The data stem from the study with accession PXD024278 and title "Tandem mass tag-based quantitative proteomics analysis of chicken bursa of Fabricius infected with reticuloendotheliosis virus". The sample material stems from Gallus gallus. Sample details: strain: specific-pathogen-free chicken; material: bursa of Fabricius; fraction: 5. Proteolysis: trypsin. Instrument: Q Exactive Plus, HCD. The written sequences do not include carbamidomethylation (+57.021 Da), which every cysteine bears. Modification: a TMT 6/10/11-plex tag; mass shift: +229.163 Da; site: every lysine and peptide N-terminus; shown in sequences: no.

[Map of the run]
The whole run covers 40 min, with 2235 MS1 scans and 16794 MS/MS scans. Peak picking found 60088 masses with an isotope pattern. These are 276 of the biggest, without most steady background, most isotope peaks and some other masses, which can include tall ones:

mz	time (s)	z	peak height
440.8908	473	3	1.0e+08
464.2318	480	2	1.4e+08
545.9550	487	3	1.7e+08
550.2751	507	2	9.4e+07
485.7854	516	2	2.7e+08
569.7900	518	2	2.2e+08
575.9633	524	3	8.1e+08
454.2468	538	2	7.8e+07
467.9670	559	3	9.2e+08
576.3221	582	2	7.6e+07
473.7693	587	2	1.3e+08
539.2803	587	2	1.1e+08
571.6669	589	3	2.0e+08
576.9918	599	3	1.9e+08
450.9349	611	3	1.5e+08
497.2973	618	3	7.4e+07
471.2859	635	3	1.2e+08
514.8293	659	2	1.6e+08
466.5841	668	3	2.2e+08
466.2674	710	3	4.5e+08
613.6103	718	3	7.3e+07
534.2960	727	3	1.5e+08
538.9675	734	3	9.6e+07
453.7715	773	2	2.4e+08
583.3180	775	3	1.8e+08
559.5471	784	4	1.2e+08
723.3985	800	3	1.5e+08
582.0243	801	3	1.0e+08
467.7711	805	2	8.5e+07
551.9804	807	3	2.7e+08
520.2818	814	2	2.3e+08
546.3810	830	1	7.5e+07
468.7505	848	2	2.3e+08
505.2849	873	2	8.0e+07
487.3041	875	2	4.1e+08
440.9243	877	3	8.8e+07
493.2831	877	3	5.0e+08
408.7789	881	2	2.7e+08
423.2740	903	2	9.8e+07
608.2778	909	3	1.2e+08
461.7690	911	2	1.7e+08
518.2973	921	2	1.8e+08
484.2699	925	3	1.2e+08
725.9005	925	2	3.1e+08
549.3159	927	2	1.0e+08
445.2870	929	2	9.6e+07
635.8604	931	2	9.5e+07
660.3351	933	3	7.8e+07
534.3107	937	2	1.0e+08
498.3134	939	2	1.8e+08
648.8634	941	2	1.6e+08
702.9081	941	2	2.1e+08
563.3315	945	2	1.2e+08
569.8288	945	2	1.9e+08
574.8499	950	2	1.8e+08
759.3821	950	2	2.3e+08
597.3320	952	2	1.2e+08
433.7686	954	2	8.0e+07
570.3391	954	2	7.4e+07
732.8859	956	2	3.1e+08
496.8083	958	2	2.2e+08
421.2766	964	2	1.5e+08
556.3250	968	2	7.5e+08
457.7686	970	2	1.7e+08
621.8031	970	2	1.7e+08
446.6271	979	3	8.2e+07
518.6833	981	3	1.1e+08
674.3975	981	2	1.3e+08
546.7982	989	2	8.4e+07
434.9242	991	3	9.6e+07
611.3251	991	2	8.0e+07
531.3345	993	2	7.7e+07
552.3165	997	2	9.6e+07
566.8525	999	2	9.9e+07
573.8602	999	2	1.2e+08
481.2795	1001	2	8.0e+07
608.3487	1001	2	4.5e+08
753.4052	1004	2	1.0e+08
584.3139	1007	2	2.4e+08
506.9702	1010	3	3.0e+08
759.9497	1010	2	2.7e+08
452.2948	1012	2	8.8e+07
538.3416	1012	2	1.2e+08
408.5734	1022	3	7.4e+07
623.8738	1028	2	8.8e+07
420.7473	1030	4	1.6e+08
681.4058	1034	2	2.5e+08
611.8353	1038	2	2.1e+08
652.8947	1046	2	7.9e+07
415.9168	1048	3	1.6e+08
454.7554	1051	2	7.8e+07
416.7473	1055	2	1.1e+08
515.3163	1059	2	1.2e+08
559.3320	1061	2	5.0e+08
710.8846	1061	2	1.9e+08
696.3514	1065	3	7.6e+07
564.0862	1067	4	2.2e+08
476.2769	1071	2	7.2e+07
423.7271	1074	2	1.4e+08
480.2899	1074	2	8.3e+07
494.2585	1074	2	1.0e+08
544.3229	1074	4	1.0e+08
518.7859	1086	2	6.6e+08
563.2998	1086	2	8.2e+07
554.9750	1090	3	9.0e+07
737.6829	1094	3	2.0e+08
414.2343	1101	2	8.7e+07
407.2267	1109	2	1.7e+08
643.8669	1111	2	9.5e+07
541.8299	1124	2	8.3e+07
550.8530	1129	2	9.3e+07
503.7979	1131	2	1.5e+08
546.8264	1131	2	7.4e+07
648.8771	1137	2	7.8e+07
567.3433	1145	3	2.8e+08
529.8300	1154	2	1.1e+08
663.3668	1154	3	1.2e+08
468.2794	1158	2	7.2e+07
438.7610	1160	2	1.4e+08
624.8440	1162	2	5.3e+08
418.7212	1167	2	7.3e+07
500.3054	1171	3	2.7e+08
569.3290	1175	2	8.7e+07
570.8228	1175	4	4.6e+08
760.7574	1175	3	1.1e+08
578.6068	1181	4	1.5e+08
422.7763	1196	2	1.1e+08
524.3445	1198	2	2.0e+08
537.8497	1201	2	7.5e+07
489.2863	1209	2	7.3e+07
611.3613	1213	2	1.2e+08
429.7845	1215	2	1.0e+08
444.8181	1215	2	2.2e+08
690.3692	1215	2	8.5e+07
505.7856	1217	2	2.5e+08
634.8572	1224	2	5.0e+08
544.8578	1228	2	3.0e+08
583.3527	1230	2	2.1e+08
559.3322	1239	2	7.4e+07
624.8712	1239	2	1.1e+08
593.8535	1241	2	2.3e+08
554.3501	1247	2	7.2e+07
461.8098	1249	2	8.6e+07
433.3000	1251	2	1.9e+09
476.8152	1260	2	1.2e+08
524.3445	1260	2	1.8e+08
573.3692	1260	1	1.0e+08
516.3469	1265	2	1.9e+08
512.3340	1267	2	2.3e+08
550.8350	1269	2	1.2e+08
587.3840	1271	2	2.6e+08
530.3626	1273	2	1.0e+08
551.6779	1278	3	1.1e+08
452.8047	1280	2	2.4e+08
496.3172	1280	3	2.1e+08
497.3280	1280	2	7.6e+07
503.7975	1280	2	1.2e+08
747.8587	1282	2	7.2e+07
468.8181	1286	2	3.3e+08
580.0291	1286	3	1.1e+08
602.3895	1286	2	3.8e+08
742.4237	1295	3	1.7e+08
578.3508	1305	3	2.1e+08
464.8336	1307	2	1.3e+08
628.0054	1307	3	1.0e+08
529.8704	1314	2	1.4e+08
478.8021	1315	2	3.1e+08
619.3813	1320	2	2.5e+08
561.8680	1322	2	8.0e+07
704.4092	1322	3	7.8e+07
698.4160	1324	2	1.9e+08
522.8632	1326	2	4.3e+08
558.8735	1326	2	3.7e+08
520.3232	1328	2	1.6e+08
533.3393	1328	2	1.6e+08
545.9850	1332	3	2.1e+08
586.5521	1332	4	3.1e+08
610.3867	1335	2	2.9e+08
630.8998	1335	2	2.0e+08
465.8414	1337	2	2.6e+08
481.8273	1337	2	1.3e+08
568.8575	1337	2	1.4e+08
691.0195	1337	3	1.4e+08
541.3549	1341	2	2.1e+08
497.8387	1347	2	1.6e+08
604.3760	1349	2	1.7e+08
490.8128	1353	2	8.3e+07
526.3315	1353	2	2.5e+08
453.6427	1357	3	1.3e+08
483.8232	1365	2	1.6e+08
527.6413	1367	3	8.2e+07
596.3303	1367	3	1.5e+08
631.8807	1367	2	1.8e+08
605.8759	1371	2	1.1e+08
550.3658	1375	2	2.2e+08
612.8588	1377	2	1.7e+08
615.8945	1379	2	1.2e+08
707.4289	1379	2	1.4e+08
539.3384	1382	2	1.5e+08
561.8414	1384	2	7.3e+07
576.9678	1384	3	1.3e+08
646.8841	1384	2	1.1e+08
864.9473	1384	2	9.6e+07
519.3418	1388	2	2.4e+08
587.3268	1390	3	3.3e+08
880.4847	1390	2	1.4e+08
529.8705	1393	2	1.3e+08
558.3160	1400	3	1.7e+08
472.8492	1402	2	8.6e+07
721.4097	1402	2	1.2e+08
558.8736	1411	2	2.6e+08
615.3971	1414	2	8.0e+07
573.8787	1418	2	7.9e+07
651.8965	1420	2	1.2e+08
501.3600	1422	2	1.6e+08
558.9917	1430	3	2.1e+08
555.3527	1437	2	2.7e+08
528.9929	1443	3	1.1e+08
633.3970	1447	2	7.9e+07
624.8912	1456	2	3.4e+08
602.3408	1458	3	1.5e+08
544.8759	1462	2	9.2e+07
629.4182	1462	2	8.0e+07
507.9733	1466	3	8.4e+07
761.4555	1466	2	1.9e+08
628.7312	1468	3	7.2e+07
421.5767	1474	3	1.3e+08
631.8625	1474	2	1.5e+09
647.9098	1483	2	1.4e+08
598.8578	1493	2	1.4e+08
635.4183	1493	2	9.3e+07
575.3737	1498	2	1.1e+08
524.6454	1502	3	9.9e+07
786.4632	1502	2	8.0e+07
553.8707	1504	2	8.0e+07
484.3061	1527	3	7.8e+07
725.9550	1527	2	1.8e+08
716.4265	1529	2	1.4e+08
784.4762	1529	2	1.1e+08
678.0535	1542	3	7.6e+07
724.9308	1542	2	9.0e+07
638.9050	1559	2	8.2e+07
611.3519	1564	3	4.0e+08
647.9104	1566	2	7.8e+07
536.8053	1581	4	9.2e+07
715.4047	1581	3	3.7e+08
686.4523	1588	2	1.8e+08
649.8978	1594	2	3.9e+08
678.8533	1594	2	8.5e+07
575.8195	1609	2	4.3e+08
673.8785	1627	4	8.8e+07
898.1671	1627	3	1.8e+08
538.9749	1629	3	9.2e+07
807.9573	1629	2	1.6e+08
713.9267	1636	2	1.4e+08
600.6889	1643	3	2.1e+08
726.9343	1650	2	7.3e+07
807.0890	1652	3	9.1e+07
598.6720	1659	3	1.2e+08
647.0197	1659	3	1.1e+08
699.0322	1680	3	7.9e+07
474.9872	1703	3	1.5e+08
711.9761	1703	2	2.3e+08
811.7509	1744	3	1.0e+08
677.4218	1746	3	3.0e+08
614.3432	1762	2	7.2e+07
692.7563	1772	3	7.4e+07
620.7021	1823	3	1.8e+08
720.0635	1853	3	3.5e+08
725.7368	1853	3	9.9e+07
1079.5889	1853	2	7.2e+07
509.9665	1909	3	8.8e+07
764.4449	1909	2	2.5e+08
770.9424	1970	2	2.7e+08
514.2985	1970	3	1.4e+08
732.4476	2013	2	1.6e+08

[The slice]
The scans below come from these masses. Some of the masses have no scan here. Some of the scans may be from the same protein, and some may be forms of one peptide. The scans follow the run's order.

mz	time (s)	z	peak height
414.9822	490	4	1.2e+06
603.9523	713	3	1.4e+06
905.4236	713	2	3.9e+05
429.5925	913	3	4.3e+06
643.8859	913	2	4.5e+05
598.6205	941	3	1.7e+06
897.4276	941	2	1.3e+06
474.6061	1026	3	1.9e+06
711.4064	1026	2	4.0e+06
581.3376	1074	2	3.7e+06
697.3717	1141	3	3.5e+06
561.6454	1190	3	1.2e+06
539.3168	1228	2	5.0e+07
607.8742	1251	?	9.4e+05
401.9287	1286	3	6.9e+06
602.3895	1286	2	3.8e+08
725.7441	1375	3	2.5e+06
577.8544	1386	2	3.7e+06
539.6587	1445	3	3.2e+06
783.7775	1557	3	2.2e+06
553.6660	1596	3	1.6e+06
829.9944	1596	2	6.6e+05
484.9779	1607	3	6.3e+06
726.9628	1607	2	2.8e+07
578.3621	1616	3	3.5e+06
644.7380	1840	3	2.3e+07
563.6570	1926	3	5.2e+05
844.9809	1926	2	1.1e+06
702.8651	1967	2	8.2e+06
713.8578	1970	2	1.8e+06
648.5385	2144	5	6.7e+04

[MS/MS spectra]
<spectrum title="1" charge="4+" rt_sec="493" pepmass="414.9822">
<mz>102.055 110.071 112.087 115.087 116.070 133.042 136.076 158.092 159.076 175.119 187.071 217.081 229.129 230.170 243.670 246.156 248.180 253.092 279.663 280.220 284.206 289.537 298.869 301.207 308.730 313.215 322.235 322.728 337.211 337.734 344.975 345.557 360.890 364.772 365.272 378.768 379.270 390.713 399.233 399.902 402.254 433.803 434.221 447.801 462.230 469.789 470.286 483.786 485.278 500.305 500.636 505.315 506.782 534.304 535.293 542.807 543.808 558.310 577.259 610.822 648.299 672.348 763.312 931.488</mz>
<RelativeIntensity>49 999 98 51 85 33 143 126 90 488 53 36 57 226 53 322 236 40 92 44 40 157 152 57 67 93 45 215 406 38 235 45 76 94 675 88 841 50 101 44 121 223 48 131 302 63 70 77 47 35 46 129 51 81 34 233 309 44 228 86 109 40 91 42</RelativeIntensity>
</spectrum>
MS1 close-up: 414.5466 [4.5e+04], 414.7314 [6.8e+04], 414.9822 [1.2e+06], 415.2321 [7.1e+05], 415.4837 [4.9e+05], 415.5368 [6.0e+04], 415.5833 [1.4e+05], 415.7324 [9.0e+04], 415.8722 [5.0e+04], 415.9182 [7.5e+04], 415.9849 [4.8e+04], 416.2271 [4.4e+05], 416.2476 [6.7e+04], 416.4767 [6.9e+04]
Assignment: KGIHDADSEAR
Estimated probability: 0.99
Alternatives: none
Peak labels: 175.119 y1, 246.156 y2, 462.230 y4, 577.259 y5, 648.299 y6, 322.728 b2²⁺, 379.270 b3²⁺, 447.801 b4²⁺, 298.869 b4³⁺, 505.315 b5²⁺, 337.211 b5³⁺, 360.890 b6³⁺, 399.233 b7³⁺, 158.092 y1-NH3, 229.129 y2-NH3, 159.076 internal DA-CO, 187.071 internal DA, 217.081 internal SE, 253.092 internal HD, 102.055 imm. E, 110.071 imm. H, 112.087 imm. R-NH3, 230.170 intact tag

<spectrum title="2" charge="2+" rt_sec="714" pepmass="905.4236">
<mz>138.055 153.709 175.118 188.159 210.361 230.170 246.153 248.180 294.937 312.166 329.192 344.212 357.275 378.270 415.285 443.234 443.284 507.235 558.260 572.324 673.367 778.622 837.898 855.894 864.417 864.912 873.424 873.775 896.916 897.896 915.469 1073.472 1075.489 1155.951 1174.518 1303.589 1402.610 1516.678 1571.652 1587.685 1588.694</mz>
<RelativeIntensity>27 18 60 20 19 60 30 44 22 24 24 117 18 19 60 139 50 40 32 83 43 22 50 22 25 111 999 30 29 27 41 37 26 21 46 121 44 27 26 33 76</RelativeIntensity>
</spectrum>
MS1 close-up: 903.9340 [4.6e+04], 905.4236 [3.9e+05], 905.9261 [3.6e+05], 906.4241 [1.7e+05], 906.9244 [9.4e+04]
Assignment: NVETNQCLDNM(ox)AR
Estimated probability: 0.99
Alternatives: none
Peak labels: 175.118 y1, 246.153 y2, 507.235 y4, 344.212 b1, 443.284 b2, 572.324 b3, 673.367 b4, 915.469 b6, 1075.489 b7, 1303.589 b9, 329.192 y3-CH4SO, 443.234 y4-CH4SO, 558.260 y5-CH4SO, 1073.472 y9-CH4SO, 1174.518 y10-CH4SO, 415.285 a2, 873.424 precursor-CH4SO²⁺, 896.916 precursor-NH3²⁺, 230.170 intact tag

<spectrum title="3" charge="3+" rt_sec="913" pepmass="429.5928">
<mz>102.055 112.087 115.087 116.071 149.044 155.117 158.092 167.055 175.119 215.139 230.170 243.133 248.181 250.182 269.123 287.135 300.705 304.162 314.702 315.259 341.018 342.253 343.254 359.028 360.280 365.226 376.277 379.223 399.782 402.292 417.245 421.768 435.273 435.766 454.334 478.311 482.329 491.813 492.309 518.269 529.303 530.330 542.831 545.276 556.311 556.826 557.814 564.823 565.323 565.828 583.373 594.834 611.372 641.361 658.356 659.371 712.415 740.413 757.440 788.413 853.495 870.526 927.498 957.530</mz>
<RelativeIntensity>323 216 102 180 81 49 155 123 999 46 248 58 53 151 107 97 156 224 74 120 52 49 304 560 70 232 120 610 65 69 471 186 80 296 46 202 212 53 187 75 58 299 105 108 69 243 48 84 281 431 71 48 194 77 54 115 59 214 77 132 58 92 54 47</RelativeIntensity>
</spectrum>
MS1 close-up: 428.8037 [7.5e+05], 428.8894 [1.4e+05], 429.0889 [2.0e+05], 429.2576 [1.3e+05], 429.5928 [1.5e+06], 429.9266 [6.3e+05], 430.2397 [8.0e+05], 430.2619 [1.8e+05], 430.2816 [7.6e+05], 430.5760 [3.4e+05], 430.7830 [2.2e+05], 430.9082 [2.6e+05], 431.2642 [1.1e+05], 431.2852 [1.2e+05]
Assignment: LREEIIER
Estimated probability: 0.99
Alternatives: none
Peak labels: 175.119 y1, 304.162 y2, 417.245 y3, 530.330 y4, 659.371 y5, 788.413 y6, 343.254 b1, 250.182 b2²⁺, 314.702 b3²⁺, 757.440 b4, 379.223 b4²⁺, 870.526 b5, 435.766 b5²⁺, 492.309 b6²⁺, 556.826 b7²⁺, 158.092 y1-NH3, 287.135 y2-NH3, 641.361 y5-H2O, 482.329 b2-NH3, 611.372 b3-NH3, 740.413 b4-NH3, 853.495 b5-NH3, 315.259 a1, 215.139 internal EI-CO, 243.133 internal EI, 102.055 imm. E, 112.087 imm. R-NH3, 230.170 intact tag

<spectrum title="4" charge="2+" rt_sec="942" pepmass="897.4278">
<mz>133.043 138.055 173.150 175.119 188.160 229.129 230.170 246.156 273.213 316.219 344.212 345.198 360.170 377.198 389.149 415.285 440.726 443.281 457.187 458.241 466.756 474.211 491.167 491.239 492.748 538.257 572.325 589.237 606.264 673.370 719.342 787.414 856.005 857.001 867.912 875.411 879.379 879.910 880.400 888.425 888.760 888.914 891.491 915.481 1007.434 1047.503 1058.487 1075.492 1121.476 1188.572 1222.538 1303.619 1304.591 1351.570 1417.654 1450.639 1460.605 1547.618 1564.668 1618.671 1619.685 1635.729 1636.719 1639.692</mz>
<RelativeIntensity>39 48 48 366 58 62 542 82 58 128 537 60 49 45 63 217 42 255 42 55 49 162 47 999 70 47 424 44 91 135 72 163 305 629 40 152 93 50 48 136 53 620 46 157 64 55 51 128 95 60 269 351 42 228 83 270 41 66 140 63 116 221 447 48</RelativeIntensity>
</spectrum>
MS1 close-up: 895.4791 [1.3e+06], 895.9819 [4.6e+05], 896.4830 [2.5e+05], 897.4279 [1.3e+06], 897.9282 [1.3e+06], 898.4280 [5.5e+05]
Relative to scan 2, the neutral mass is about 15.99 Da lighter. Shared peaks include scan 2's b1, b2, b3, b4, b6, b7, y1 and y2. Shifted by that mass: scan 2's y4 to 491.239.
Assignment: NVETNQCLDNMAR
Estimated probability: 0.99
Alternatives: none
Peak labels: 175.119 y1, 246.156 y2, 377.198 y3, 491.239 y4, 606.264 y5, 719.342 y6, 879.379 y7, 1007.434 y8, 1121.476 y9, 1222.538 y10, 1351.570 y11, 1450.639 y12, 344.212 b1, 443.281 b2, 572.325 b3, 673.370 b4, 787.414 b5, 915.481 b6, 1075.492 b7, 1188.572 b8, 1303.619 b9, 1417.654 b10, 229.129 y2-NH3, 360.170 y3-NH3, 474.211 y4-NH3, 589.237 y5-NH3, 1058.487 b7-NH3, 316.219 a1, 415.285 a2, 1047.503 a7, 888.425 precursor-H2O²⁺, 888.914 precursor-NH3²⁺, 389.149 internal CLD, 133.043 imm. C(cam), 230.170 intact tag

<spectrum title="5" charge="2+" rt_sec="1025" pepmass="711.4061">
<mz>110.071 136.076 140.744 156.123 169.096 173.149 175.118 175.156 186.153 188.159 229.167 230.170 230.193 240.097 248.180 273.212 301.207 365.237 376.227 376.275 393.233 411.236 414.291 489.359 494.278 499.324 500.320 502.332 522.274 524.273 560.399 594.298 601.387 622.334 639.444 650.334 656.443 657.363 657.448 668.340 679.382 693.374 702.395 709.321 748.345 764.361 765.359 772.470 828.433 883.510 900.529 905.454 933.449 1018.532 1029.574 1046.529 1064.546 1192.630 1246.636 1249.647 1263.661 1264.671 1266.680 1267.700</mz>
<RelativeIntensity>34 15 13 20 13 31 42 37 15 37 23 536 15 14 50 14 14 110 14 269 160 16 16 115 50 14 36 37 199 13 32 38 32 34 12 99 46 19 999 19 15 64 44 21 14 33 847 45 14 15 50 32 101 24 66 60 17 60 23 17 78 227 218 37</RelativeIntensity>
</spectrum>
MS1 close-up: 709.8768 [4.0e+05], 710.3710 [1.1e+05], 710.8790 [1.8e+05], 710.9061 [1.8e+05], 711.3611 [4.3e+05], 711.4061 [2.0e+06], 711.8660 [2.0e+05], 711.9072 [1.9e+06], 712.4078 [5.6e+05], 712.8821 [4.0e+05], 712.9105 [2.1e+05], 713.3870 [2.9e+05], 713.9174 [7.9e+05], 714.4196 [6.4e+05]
Assignment: YEQDPALK
Estimated probability: 0.99
Alternatives: none
Peak labels: 376.275 y1, 489.359 y2, 560.399 y3, 657.448 y4, 772.470 y5, 900.529 y6, 1029.574 y7, 393.233 b1, 522.274 b2, 650.334 b3, 765.359 b4, 933.449 b6, 1046.529 b7, 883.510 y6-NH3, 365.237 a1, 494.278 a2, 622.334 a3, 905.454 a6, 1018.532 a7, 702.395 precursor-H2O²⁺, 169.096 internal PA, 136.076 imm. Y, 230.170 intact tag

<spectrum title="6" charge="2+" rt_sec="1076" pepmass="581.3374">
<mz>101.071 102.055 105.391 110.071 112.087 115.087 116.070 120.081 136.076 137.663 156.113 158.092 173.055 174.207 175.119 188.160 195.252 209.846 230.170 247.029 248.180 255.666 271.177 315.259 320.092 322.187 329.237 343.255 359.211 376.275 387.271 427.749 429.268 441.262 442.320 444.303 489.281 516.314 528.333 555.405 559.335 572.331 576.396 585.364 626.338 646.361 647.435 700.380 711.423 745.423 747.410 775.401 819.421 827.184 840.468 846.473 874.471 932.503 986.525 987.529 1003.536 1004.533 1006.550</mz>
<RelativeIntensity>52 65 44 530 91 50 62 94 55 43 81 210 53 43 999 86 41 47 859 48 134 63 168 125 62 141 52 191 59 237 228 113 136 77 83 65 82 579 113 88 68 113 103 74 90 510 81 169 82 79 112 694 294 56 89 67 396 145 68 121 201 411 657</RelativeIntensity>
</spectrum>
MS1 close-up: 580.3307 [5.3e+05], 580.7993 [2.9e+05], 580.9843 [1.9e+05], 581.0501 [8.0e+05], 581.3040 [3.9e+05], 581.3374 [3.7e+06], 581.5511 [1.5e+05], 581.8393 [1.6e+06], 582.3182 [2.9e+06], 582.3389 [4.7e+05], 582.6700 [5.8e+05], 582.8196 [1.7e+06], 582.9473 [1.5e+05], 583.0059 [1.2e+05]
Assignment: LTSDEVIR
Estimated probability: 0.85
Alternatives: none
Peak labels: 175.119 y1, 387.271 y3, 516.314 y4, 819.421 y7, 343.255 b1, 444.303 b2, 646.361 b4, 775.401 b5, 874.471 b6, 158.092 y1-NH3, 271.177 y2-NH3, 315.259 a1, 747.410 a5, 846.473 a6, 572.331 precursor-H2O²⁺, 102.055 imm. E, 112.087 imm. R-NH3, 230.170 intact tag

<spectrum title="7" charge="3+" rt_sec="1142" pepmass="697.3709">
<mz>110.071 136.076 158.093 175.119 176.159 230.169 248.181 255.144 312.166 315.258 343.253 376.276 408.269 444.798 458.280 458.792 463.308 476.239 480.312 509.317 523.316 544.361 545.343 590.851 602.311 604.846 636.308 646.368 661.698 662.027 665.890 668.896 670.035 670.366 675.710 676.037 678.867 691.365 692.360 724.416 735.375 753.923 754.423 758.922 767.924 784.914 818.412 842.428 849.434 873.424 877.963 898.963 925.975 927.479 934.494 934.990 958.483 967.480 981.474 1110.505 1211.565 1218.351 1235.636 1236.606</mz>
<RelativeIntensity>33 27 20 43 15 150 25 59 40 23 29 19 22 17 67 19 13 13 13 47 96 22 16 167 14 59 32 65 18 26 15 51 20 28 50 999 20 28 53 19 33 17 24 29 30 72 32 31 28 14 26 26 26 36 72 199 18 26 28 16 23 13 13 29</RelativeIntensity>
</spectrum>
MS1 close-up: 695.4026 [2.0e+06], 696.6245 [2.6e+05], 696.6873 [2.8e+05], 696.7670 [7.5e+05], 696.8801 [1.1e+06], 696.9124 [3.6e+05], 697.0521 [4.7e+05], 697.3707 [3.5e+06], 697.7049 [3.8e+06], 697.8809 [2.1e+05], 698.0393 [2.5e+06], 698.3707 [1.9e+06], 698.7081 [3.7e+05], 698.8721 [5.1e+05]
Assignment: IDKTEYM(ox)VGSYGPR
Estimated probability: 0.99
Alternatives: none
Peak labels: 175.119 y1, 636.308 y6, 735.375 y7, 343.253 b1, 458.280 b2, 408.269 b3²⁺, 458.792 b4²⁺, 523.316 b5²⁺, 604.846 b6²⁺, 958.483 b13²⁺, 158.093 y1-NH3, 255.144 y2-NH3, 312.166 y3-NH3, 818.412 y8-CH4SO, 981.474 y9-CH4SO, 1211.565 y11-CH4SO, 315.258 a1, 676.037 precursor-CH4SO³⁺, 691.365 precursor-H2O³⁺, 136.076 imm. Y, 230.169 intact tag

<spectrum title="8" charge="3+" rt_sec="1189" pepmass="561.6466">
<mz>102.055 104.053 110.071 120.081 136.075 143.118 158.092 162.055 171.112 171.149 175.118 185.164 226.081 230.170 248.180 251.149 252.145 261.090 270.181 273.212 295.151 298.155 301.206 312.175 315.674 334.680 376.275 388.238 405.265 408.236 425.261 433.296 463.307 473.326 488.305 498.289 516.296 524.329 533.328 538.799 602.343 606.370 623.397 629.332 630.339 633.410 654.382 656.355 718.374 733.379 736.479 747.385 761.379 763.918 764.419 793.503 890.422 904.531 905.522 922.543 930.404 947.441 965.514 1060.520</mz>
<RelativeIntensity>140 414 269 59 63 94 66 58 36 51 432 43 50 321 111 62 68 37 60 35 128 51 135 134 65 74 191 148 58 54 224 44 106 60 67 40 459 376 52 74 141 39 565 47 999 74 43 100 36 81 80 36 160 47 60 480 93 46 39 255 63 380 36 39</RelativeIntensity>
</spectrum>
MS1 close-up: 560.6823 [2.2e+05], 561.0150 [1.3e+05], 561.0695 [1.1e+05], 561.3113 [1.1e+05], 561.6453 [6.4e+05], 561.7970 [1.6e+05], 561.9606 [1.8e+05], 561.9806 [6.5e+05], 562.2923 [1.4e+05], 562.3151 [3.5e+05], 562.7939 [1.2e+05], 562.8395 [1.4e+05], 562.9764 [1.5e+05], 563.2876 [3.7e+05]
Assignment: ASQNMEGIVVLHR
Estimated probability: 0.99
Alternatives: none
Peak labels: 175.118 y1, 312.175 y2, 425.261 y3, 524.329 y4, 623.397 y5, 736.479 y6, 793.503 y7, 922.543 y8, 301.206 b1, 388.238 b2, 516.296 b3, 630.339 b4, 761.379 b5, 890.422 b6, 947.441 b7, 1060.520 b8, 158.092 y1-NH3, 295.151 y2-NH3, 408.236 y3-NH3, 606.370 y5-NH3, 904.531 y8-H2O, 905.522 y8-NH3, 498.289 b3-H2O, 273.212 a1, 488.305 a3, 602.343 a4, 733.379 a5, 143.118 internal GI-CO, 171.112 internal GI, 251.149 internal LH, 261.090 internal ME, 270.181 internal GIV, 102.055 imm. E, 104.053 imm. M, 110.071 imm. H, 230.170 intact tag

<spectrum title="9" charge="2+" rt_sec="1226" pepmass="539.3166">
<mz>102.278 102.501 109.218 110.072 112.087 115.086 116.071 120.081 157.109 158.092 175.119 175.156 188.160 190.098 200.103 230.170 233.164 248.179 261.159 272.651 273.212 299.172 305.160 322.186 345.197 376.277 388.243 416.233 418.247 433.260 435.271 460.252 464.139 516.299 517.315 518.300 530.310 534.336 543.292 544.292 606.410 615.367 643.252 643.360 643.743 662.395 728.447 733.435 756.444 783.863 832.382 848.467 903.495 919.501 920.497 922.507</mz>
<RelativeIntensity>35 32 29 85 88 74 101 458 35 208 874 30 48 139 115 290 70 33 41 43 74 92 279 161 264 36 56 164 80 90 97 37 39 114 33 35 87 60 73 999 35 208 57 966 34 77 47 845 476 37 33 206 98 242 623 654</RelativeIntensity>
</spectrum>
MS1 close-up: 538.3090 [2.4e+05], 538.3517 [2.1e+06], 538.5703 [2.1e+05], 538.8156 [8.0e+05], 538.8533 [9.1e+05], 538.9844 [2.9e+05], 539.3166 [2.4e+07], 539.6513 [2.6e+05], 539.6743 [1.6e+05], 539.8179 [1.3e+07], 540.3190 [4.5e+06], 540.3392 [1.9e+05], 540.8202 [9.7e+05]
Assignment: DAQVLFR
Estimated probability: 0.99
Alternatives: none
Peak labels: 175.119 y1, 322.186 y2, 435.271 y3, 534.336 y4, 662.395 y5, 733.435 y6, 345.197 b1, 416.233 b2, 544.292 b3, 643.360 b4, 756.444 b5, 157.109 y1-H2O, 158.092 y1-NH3, 305.160 y2-NH3, 418.247 y3-NH3, 517.315 y4-NH3, 388.243 a2, 516.299 a3, 615.367 a4, 728.447 a5, 530.310 precursor-H2O²⁺, 200.103 internal AQ, 233.164 internal LF-CO, 261.159 internal LF, 299.172 internal AQV, 112.087 imm. R-NH3, 120.081 imm. F, 230.170 intact tag

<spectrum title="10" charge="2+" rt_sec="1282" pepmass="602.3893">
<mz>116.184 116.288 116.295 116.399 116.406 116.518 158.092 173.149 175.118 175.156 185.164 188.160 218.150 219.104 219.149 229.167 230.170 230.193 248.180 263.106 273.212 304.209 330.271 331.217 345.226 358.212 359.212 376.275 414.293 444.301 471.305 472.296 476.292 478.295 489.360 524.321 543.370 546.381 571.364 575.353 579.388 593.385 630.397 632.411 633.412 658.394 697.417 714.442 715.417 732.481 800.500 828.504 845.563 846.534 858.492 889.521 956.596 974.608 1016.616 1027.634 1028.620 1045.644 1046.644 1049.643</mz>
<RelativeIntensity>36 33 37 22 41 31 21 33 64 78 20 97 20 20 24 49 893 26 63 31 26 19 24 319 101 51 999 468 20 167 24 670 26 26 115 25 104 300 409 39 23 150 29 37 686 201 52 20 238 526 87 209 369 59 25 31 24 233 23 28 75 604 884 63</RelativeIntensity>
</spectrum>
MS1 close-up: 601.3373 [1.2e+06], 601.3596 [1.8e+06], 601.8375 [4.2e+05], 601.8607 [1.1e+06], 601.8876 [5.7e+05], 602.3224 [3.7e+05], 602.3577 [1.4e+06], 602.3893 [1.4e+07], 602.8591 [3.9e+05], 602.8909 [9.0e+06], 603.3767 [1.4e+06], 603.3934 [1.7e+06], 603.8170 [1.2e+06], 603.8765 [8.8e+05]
Assignment: EIVSGLK
Estimated probability: 0.80
Alternatives: ELVSGIK, 0.20
I/L variants: identical fragment masses.
Peak labels under the best match: 376.275 y1, 489.360 y2, 546.381 y3, 633.412 y4, 732.481 y5, 845.563 y6, 359.212 b1, 472.296 b2, 571.364 b3, 658.394 b4, 715.417 b5, 828.504 b6, 331.217 a1, 444.301 a2, 543.370 a3, 630.397 a4, 593.385 precursor-H2O²⁺, 230.170 intact tag

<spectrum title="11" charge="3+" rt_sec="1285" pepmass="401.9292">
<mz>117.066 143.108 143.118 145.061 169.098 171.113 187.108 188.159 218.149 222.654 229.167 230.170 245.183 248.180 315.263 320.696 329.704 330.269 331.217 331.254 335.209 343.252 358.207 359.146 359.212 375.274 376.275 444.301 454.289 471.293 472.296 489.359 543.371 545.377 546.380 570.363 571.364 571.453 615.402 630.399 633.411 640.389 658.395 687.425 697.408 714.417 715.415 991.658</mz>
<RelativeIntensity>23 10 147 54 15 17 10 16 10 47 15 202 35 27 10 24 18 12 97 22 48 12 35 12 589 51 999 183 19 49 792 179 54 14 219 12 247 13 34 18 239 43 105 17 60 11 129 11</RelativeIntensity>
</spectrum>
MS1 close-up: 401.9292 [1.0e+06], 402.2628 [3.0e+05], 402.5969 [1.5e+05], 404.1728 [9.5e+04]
Assignment: EIVSGLK
Estimated probability: 0.80
Alternatives: ELVSGIK, 0.20
I/L variants: identical fragment masses.
Peak labels under the best match: 376.275 y1, 489.359 y2, 245.183 y2²⁺, 546.380 y3, 633.411 y4, 359.212 b1, 472.296 b2, 571.364 b3, 658.395 b4, 715.415 b5, 615.402 y4-H2O, 454.289 b2-H2O, 640.389 b4-H2O, 697.408 b5-H2O, 331.217 a1, 444.301 a2, 543.371 a3, 630.399 a4, 687.425 a5, 117.066 internal SG-CO, 143.118 internal GL-CO, 145.061 internal SG, 169.098 internal VS-H2O, 171.113 internal GL, 187.108 internal VS, 230.170 intact tag

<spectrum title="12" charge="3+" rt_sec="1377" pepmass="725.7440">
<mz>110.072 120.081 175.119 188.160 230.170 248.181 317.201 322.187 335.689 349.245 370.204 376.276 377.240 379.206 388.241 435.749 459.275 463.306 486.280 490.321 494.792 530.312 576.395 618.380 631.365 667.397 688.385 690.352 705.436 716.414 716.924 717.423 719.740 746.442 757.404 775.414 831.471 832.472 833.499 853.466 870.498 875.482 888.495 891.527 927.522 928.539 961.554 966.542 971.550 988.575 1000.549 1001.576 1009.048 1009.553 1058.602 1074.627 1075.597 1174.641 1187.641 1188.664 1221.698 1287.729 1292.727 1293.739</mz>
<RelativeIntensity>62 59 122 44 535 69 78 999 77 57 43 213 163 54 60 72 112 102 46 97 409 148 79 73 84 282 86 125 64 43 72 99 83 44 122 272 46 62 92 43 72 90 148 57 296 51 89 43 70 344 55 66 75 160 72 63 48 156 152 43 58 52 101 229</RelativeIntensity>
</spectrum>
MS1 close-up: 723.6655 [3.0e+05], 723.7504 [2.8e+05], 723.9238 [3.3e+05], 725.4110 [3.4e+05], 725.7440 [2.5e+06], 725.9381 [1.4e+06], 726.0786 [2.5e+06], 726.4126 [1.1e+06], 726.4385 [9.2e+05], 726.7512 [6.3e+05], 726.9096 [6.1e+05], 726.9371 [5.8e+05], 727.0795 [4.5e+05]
Assignment: SAAATGSLLGEPPKDFR
Estimated probability: 0.99
Alternatives: none
Peak labels: 175.119 y1, 322.187 y2, 891.527 y5, 988.575 y6, 494.792 y6²⁺, 1174.641 y8, 1287.729 y9, 317.201 b1, 388.241 b2, 459.275 b3, 530.312 b4, 631.365 b5, 688.385 b6, 775.414 b7, 888.495 b8, 1001.576 b9, 1058.602 b10, 1187.641 b11, 927.522 b15²⁺, 971.550 y6-NH3, 486.280 y6-NH3²⁺, 757.404 b7-H2O, 719.740 precursor-H2O³⁺, 667.397 internal PPKD, 120.081 imm. F, 230.170 intact tag

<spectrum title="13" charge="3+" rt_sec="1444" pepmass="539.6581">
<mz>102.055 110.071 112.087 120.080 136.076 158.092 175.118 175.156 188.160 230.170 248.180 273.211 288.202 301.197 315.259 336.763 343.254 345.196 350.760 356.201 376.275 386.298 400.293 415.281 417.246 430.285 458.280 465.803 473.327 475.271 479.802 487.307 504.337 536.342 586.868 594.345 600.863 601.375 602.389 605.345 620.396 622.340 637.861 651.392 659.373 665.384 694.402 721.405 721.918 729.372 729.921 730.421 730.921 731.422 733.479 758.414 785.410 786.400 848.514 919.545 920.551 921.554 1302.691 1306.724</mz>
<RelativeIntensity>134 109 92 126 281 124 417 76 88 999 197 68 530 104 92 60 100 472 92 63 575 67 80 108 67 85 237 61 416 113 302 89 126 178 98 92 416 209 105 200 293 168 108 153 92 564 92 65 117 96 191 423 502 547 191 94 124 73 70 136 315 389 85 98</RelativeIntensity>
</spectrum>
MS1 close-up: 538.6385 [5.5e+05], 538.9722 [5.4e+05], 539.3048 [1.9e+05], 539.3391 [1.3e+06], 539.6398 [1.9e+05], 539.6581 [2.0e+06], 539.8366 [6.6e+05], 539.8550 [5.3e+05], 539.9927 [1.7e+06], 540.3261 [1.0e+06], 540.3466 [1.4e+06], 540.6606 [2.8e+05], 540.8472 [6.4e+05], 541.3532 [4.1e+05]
Assignment: LKEELEELR
Estimated probability: 0.99
Alternatives: none
Peak labels: 175.118 y1, 288.202 y2, 417.246 y3, 659.373 y5, 637.861 y8²⁺, 343.254 b1, 350.760 b2²⁺, 415.281 b3²⁺, 479.802 b4²⁺, 536.342 b5²⁺, 600.863 b6²⁺, 665.384 b7²⁺, 158.092 y1-NH3, 315.259 a1, 102.055 imm. E, 112.087 imm. R-NH3, 230.170 intact tag

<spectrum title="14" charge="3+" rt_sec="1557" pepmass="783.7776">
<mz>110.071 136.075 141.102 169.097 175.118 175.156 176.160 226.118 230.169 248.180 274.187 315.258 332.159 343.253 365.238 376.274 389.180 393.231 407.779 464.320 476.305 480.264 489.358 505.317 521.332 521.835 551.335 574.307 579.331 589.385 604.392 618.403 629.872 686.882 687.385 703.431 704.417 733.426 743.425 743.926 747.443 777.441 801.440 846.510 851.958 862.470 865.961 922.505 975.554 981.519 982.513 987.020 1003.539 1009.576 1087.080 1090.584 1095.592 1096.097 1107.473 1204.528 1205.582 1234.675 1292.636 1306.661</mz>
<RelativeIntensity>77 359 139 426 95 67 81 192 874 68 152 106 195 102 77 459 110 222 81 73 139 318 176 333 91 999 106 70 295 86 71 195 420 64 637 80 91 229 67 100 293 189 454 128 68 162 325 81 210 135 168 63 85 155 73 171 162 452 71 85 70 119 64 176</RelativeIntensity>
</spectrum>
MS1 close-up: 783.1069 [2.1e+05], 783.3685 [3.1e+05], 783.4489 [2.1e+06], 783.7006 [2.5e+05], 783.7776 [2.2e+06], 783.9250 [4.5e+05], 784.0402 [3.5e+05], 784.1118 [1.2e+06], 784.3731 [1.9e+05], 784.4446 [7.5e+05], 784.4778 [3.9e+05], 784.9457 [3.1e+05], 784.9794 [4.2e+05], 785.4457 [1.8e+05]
Assignment: INKLDTDDLDEIEK via the M+1 peak
Estimated probability: 0.99
Alternatives: none
Peak labels: 376.274 y1, 505.317 y2, 618.403 y3, 747.443 y4, 862.470 y5, 975.554 y6, 1090.584 y7, 1306.661 y9, 1003.539 y13²⁺, 343.253 b1, 407.779 b3²⁺, 464.320 b4²⁺, 521.835 b5²⁺, 629.872 b7²⁺, 687.385 b8²⁺, 743.926 b9²⁺, 801.440 b10²⁺, 865.961 b11²⁺, 922.505 b12²⁺, 987.020 b13²⁺, 315.258 a1, 777.441 precursor-H2O³⁺, 230.169 intact tag

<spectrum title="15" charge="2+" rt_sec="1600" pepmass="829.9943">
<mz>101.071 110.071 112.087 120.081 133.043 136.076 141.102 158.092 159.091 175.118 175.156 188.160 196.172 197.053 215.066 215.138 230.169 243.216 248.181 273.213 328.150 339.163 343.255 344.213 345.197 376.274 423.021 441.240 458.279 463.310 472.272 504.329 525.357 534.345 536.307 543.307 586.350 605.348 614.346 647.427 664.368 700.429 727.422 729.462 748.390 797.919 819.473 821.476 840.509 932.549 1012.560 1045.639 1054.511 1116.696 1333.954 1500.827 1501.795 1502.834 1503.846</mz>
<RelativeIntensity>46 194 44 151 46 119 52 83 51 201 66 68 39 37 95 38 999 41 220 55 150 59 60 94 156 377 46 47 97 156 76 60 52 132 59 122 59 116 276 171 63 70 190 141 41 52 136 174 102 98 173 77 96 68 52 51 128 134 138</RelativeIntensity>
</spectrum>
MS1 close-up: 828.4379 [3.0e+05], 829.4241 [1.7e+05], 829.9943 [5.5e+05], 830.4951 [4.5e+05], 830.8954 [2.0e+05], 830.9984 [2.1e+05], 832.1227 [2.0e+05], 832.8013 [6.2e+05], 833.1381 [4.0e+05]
Assignment: NQAALLGDIASK
Estimated probability: 0.99
Alternatives: none
Peak labels: 376.274 y1, 463.310 y2, 534.345 y3, 647.427 y4, 819.473 y6, 932.549 y7, 1045.639 y8, 1116.696 y9, 344.213 b1, 472.272 b2, 543.307 b3, 614.346 b4, 727.422 b5, 840.509 b6, 1012.560 b8, 586.350 a4, 821.476 precursor-NH3²⁺, 101.071 imm. Q, 230.169 intact tag

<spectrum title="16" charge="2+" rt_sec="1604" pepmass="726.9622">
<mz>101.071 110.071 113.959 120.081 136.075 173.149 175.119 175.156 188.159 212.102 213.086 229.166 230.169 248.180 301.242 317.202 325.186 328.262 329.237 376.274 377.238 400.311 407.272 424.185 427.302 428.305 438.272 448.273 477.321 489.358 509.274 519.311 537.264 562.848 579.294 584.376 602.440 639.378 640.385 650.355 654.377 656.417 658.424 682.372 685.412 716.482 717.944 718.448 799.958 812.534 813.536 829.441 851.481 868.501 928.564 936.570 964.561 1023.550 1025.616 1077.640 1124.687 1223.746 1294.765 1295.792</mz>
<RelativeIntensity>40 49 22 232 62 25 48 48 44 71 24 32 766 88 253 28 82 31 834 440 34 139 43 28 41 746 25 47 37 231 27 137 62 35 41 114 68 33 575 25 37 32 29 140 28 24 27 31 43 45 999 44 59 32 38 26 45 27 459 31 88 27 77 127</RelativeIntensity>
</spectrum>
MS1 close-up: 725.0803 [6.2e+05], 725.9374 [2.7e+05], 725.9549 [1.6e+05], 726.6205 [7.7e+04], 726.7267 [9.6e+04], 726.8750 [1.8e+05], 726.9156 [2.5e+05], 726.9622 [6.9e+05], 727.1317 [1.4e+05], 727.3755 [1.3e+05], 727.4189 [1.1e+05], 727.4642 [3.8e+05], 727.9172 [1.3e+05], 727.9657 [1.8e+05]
Assignment: VVPDPNIIK
Estimated probability: 0.99
Alternatives: none
Peak labels: 376.274 y1, 489.358 y2, 602.440 y3, 716.482 y4, 813.536 y5, 407.272 y5²⁺, 928.564 y6, 1025.616 y7, 1124.687 y8, 562.848 y8²⁺, 329.237 b1, 428.305 b2, 640.385 b4, 851.481 b6, 964.561 b7, 1077.640 b8, 301.242 a1, 400.311 a2, 936.570 a7, 718.448 precursor-NH3²⁺, 212.102 internal PN, 213.086 internal PD, 325.186 internal PNI, 438.272 internal PNII, 537.264 internal PDPNI, 230.169 intact tag

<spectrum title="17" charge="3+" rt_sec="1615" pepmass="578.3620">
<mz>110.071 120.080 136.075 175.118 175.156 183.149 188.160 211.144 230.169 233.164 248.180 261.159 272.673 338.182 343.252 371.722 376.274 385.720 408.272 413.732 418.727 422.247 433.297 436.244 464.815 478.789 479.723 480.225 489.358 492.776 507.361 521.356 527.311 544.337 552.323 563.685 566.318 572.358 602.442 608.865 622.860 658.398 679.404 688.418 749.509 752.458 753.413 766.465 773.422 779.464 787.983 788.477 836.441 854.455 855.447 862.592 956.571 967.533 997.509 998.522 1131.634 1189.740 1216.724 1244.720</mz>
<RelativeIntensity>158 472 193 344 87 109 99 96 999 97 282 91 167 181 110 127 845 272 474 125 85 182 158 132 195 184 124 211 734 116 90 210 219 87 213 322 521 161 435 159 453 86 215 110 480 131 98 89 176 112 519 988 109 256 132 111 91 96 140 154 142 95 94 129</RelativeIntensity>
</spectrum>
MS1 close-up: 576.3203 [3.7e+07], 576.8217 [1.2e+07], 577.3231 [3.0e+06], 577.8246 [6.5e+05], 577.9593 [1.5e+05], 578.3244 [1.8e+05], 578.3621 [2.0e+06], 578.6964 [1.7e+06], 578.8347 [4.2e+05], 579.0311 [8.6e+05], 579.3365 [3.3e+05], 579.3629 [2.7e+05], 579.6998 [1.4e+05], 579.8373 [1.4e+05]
Assignment: ASRPETIFLLK
Estimated probability: 0.99
Alternatives: none
Peak labels: 376.274 y1, 489.358 y2, 602.442 y3, 749.509 y4, 862.592 y5, 1189.740 y8, 544.337 b3, 272.673 b3²⁺, 385.720 b5²⁺, 436.244 b6²⁺, 1131.634 b8, 566.318 b8²⁺, 1244.720 b9, 622.860 b9²⁺, 679.404 b10²⁺, 527.311 b3-NH3, 753.413 b5-NH3, 854.455 b6-NH3, 967.533 b7-NH3, 1216.724 a9, 572.358 precursor-H2O³⁺, 233.164 internal IF-CO, 261.159 internal IF, 120.080 imm. F, 230.169 intact tag

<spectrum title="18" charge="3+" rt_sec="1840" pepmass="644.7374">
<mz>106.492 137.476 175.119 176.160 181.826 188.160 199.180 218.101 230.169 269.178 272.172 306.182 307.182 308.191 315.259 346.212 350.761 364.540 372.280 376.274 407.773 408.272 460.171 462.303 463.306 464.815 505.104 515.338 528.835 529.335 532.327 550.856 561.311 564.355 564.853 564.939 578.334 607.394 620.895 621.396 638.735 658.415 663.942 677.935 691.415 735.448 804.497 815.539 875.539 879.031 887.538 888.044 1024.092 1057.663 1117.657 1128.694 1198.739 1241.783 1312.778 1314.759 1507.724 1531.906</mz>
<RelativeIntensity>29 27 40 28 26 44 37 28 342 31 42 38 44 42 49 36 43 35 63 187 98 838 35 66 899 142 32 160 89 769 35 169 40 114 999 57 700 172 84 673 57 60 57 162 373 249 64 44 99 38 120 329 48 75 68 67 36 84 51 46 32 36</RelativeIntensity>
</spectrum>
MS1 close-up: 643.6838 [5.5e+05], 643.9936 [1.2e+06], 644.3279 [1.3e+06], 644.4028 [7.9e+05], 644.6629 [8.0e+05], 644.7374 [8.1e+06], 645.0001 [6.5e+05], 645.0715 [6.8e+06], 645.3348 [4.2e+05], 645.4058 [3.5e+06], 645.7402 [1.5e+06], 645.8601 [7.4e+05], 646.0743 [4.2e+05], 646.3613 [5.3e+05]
Assignment: no reliable match

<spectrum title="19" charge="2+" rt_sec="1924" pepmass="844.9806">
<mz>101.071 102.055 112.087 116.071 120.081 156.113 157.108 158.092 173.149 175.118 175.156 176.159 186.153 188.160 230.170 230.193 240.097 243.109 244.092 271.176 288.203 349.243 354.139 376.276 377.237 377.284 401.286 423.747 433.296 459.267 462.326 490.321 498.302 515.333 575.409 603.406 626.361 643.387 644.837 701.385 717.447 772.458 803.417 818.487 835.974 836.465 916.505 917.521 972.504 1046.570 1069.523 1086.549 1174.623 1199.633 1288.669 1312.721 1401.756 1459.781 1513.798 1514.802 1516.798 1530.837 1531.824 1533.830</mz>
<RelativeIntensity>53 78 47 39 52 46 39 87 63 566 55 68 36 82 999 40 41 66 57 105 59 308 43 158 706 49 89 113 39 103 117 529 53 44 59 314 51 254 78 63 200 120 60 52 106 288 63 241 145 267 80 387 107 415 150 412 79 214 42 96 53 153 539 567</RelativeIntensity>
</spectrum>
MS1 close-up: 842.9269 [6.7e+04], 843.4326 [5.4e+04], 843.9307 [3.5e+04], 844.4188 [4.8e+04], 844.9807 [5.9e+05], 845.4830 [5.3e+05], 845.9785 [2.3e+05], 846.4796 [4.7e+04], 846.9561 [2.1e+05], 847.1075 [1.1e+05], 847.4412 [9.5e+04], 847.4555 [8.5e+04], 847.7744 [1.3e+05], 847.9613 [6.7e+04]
Assignment: FLLNEAEQNLLR
Estimated probability: 0.99
Alternatives: none
Peak labels: 175.118 y1, 288.203 y2, 401.286 y3, 515.333 y4, 643.387 y5, 972.504 y8, 1086.549 y9, 1199.633 y10, 1312.721 y11, 377.237 b1, 490.321 b2, 603.406 b3, 717.447 b4, 917.521 b6, 1046.570 b7, 1174.623 b8, 1288.669 b9, 1401.756 b10, 157.108 y1-H2O, 158.092 y1-NH3, 271.176 y2-NH3, 498.302 y4-NH3, 626.361 y5-NH3, 1069.523 y9-NH3, 349.243 a1, 462.326 a2, 575.409 a3, 835.974 precursor-H2O²⁺, 836.465 precursor-NH3²⁺, 243.109 internal QN, 244.092 internal NE, 101.071 imm. Q, 102.055 imm. E, 112.087 imm. R-NH3, 120.081 imm. F, 230.170 intact tag

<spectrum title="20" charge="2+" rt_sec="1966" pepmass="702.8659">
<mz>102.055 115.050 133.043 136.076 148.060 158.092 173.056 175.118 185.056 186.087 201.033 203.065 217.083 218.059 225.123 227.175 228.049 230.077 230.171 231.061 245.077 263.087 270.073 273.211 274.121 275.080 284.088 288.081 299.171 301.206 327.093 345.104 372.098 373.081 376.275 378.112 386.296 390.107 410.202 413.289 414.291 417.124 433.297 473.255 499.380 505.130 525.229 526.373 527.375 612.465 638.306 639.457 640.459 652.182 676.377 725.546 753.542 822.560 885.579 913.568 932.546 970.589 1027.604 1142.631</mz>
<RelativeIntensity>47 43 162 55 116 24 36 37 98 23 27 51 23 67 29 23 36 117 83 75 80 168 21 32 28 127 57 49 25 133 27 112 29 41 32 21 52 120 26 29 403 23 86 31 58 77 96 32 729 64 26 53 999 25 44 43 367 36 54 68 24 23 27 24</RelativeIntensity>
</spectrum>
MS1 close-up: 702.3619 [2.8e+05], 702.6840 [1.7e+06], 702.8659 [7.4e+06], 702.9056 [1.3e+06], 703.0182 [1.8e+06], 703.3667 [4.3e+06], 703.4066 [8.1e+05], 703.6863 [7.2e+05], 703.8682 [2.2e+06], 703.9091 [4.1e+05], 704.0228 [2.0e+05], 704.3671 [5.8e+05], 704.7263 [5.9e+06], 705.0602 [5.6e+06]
Assignment: ALLLLCGGDDE
Estimated probability: 0.99
Alternatives: none
Peak labels: 148.060 y1, 263.087 y2, 378.112 y3, 652.182 y6, 301.206 b1, 414.291 b2, 527.375 b3, 640.459 b4, 753.542 b5, 913.568 b6, 970.589 b7, 1027.604 b8, 1142.631 b9, 245.077 y2-H2O, 417.124 y4-H2O, 273.211 a1, 386.296 a2, 499.380 a3, 612.465 a4, 725.546 a5, 885.579 a6, 115.050 internal GG, 173.056 internal GD, 203.065 internal DD-CO, 218.059 internal CG, 227.175 internal LL, 230.077 internal GGD, 231.061 internal DD, 274.121 internal LC, 275.080 internal CGG, 288.081 internal GDD, 345.104 internal GGDD, 390.107 internal CGGD, 102.055 imm. E, 133.043 imm. C(cam), 230.171 intact tag

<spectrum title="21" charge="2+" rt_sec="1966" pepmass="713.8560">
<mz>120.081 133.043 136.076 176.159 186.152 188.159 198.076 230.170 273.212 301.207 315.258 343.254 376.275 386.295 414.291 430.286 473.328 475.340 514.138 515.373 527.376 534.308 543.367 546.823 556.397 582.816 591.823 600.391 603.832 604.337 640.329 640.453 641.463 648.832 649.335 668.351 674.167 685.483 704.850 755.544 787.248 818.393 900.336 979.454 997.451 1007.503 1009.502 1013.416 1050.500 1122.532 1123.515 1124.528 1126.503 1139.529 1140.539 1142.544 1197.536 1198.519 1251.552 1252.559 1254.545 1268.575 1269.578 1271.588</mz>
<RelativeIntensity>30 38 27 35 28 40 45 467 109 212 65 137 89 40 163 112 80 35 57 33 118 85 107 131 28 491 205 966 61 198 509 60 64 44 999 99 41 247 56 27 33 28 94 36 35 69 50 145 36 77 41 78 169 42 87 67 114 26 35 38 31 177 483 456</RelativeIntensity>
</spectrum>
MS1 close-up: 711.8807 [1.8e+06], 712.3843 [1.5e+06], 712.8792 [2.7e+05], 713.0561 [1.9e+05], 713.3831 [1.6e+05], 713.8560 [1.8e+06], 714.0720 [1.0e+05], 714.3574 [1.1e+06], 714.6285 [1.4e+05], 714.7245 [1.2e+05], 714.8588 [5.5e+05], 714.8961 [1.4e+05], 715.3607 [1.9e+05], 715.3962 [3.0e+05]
Assignment: ALLLLCGGDDE with a sodium ion in place of a proton (+21.982 Da) (unlocalised)
Estimated probability: 0.40
Alternatives: none
Peak labels: 514.138 y5, 674.167 y6, 787.248 y7, 900.336 y8, 1013.416 y9, 1126.503 y10, 301.207 b1, 414.291 b2, 527.376 b3, 640.453 b4, 273.212 a1, 386.295 a2, 704.850 precursor-H2O²⁺, 133.043 imm. C(cam), 230.170 intact tag

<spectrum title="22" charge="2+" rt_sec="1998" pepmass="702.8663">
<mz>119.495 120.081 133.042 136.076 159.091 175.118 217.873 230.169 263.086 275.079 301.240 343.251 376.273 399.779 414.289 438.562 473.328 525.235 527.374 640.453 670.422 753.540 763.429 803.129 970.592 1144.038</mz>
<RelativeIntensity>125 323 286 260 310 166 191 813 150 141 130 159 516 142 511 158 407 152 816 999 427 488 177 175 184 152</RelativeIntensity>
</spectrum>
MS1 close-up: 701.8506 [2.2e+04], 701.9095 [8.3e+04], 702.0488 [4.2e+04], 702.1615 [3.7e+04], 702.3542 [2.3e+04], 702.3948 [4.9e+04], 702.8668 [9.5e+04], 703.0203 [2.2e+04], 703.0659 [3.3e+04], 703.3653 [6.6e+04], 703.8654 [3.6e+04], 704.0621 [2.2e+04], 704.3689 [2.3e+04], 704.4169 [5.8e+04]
The same precursor as scan 20. The peaks in common include that scan's b2, b3, b4, b5, b7 and y2.
Assignment: ALLLLCGGDDE
Estimated probability: 0.98
Alternatives: none
Peak labels: 263.086 y2, 414.289 b2, 527.374 b3, 640.453 b4, 753.540 b5, 970.592 b7, 275.079 internal CGG, 133.042 imm. C(cam), 230.169 intact tag

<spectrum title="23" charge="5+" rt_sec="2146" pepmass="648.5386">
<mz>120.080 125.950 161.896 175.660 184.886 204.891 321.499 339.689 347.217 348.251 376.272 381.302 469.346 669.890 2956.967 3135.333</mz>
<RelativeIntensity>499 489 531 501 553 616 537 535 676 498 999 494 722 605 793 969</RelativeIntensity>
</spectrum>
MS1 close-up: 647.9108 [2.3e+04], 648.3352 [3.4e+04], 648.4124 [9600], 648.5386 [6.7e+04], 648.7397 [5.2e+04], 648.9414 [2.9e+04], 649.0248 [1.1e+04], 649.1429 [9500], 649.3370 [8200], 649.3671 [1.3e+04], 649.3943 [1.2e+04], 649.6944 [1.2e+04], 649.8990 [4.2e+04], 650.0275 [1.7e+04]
Assignment: unidentified

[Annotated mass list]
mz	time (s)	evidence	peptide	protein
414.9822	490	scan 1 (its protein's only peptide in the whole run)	KGIHDADSEAR	CLASP1 (rests on one peptide)
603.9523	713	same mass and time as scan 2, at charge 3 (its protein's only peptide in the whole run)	NVETNQCLDNM(ox)AR	GALNT1 (rests on one peptide)
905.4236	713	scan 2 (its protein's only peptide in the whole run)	NVETNQCLDNM(ox)AR	GALNT1 (rests on one peptide)
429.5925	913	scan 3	LREEIIER	PPL
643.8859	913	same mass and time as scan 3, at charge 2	LREEIIER	PPL
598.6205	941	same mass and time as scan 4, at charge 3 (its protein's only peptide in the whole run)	NVETNQCLDNMAR	GALNT1 (rests on one peptide)
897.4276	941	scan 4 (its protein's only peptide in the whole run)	NVETNQCLDNMAR	GALNT1 (rests on one peptide)
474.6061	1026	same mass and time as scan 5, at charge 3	YEQDPALK	PPL
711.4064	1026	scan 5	YEQDPALK	PPL
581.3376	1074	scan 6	LTSDEVIR	MRPL39
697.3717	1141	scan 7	IDKTEYM(ox)VGSYGPR	ARHGDIA
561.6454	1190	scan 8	ASQNMEGIVVLHR	MRPL39
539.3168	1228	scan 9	DAQVLFR	ANXA5
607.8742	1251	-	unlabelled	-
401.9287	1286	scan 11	EIVSGLK (I or L uncertain)	ARHGDIA
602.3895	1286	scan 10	EIVSGLK (I or L uncertain)	ARHGDIA
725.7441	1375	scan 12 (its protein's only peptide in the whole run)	SAAATGSLLGEPPKDFR	Ribonucleoprotein, PTB binding 1 (A0A8V0XCX2) (rests on one peptide)
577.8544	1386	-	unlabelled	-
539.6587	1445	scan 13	LKEELEELR	PPL
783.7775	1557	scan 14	INKLDTDDLDEIEK via the M+1 peak	RNA helicase (Q5ZMC1)
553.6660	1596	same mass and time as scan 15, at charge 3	NQAALLGDIASK	PPL
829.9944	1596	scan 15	NQAALLGDIASK	PPL
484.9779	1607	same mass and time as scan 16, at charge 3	VVPDPNIIK	RNA helicase (Q5ZMC1)
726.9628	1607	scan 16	VVPDPNIIK	RNA helicase (Q5ZMC1)
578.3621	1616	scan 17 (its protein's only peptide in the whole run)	ASRPETIFLLK	DSCC1 (rests on one peptide)
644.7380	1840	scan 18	unlabelled	-
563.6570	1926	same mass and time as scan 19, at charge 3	FLLNEAEQNLLR	PPL
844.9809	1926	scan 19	FLLNEAEQNLLR	PPL
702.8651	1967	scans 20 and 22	ALLLLCGGDDE	ANXA5
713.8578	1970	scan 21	ALLLLCGGDDE and a sodium ion in place of a proton (+21.982 Da), position not fixed by the fragments (only a guess)	ANXA5, if the peptide is right
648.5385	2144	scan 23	unlabelled	-

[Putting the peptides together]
- Scans 3, 5, 13, 15 and 19: 5 peptides of Periplakin (PPL, A0A8V0Z0W8). These scans cover residues 696-707, 798-809, 1042-1050, 1280-1287 and 1387-1394 of its 1792 residues.
- Scans 6 and 8: 2 peptides of Large ribosomal subunit protein mL39 (MRPL39, A0A8V0Y7X0). These scans cover residues 28-35 and 237-249 of its 363 residues.
- Scans 7, 10 and 11: 2 peptides of Rho GDP-dissociation inhibitor 1 (ARHGDIA, F1P3P3). These scans cover residues 121-127 and 139-152 of its 204 residues.
- Scans 9, 20 and 22: 2 peptides of Annexin A5 (ANXA5, P17153). These scans cover residues 175-181 and 311-321 of its 321 residues. Scan 21 may belong here too.
- Scans 14 and 16: 2 peptides of RNA helicase (RCJMB04_2i24, Q5ZMC1). These scans cover residues 288-296 and 463-476 of its 479 residues.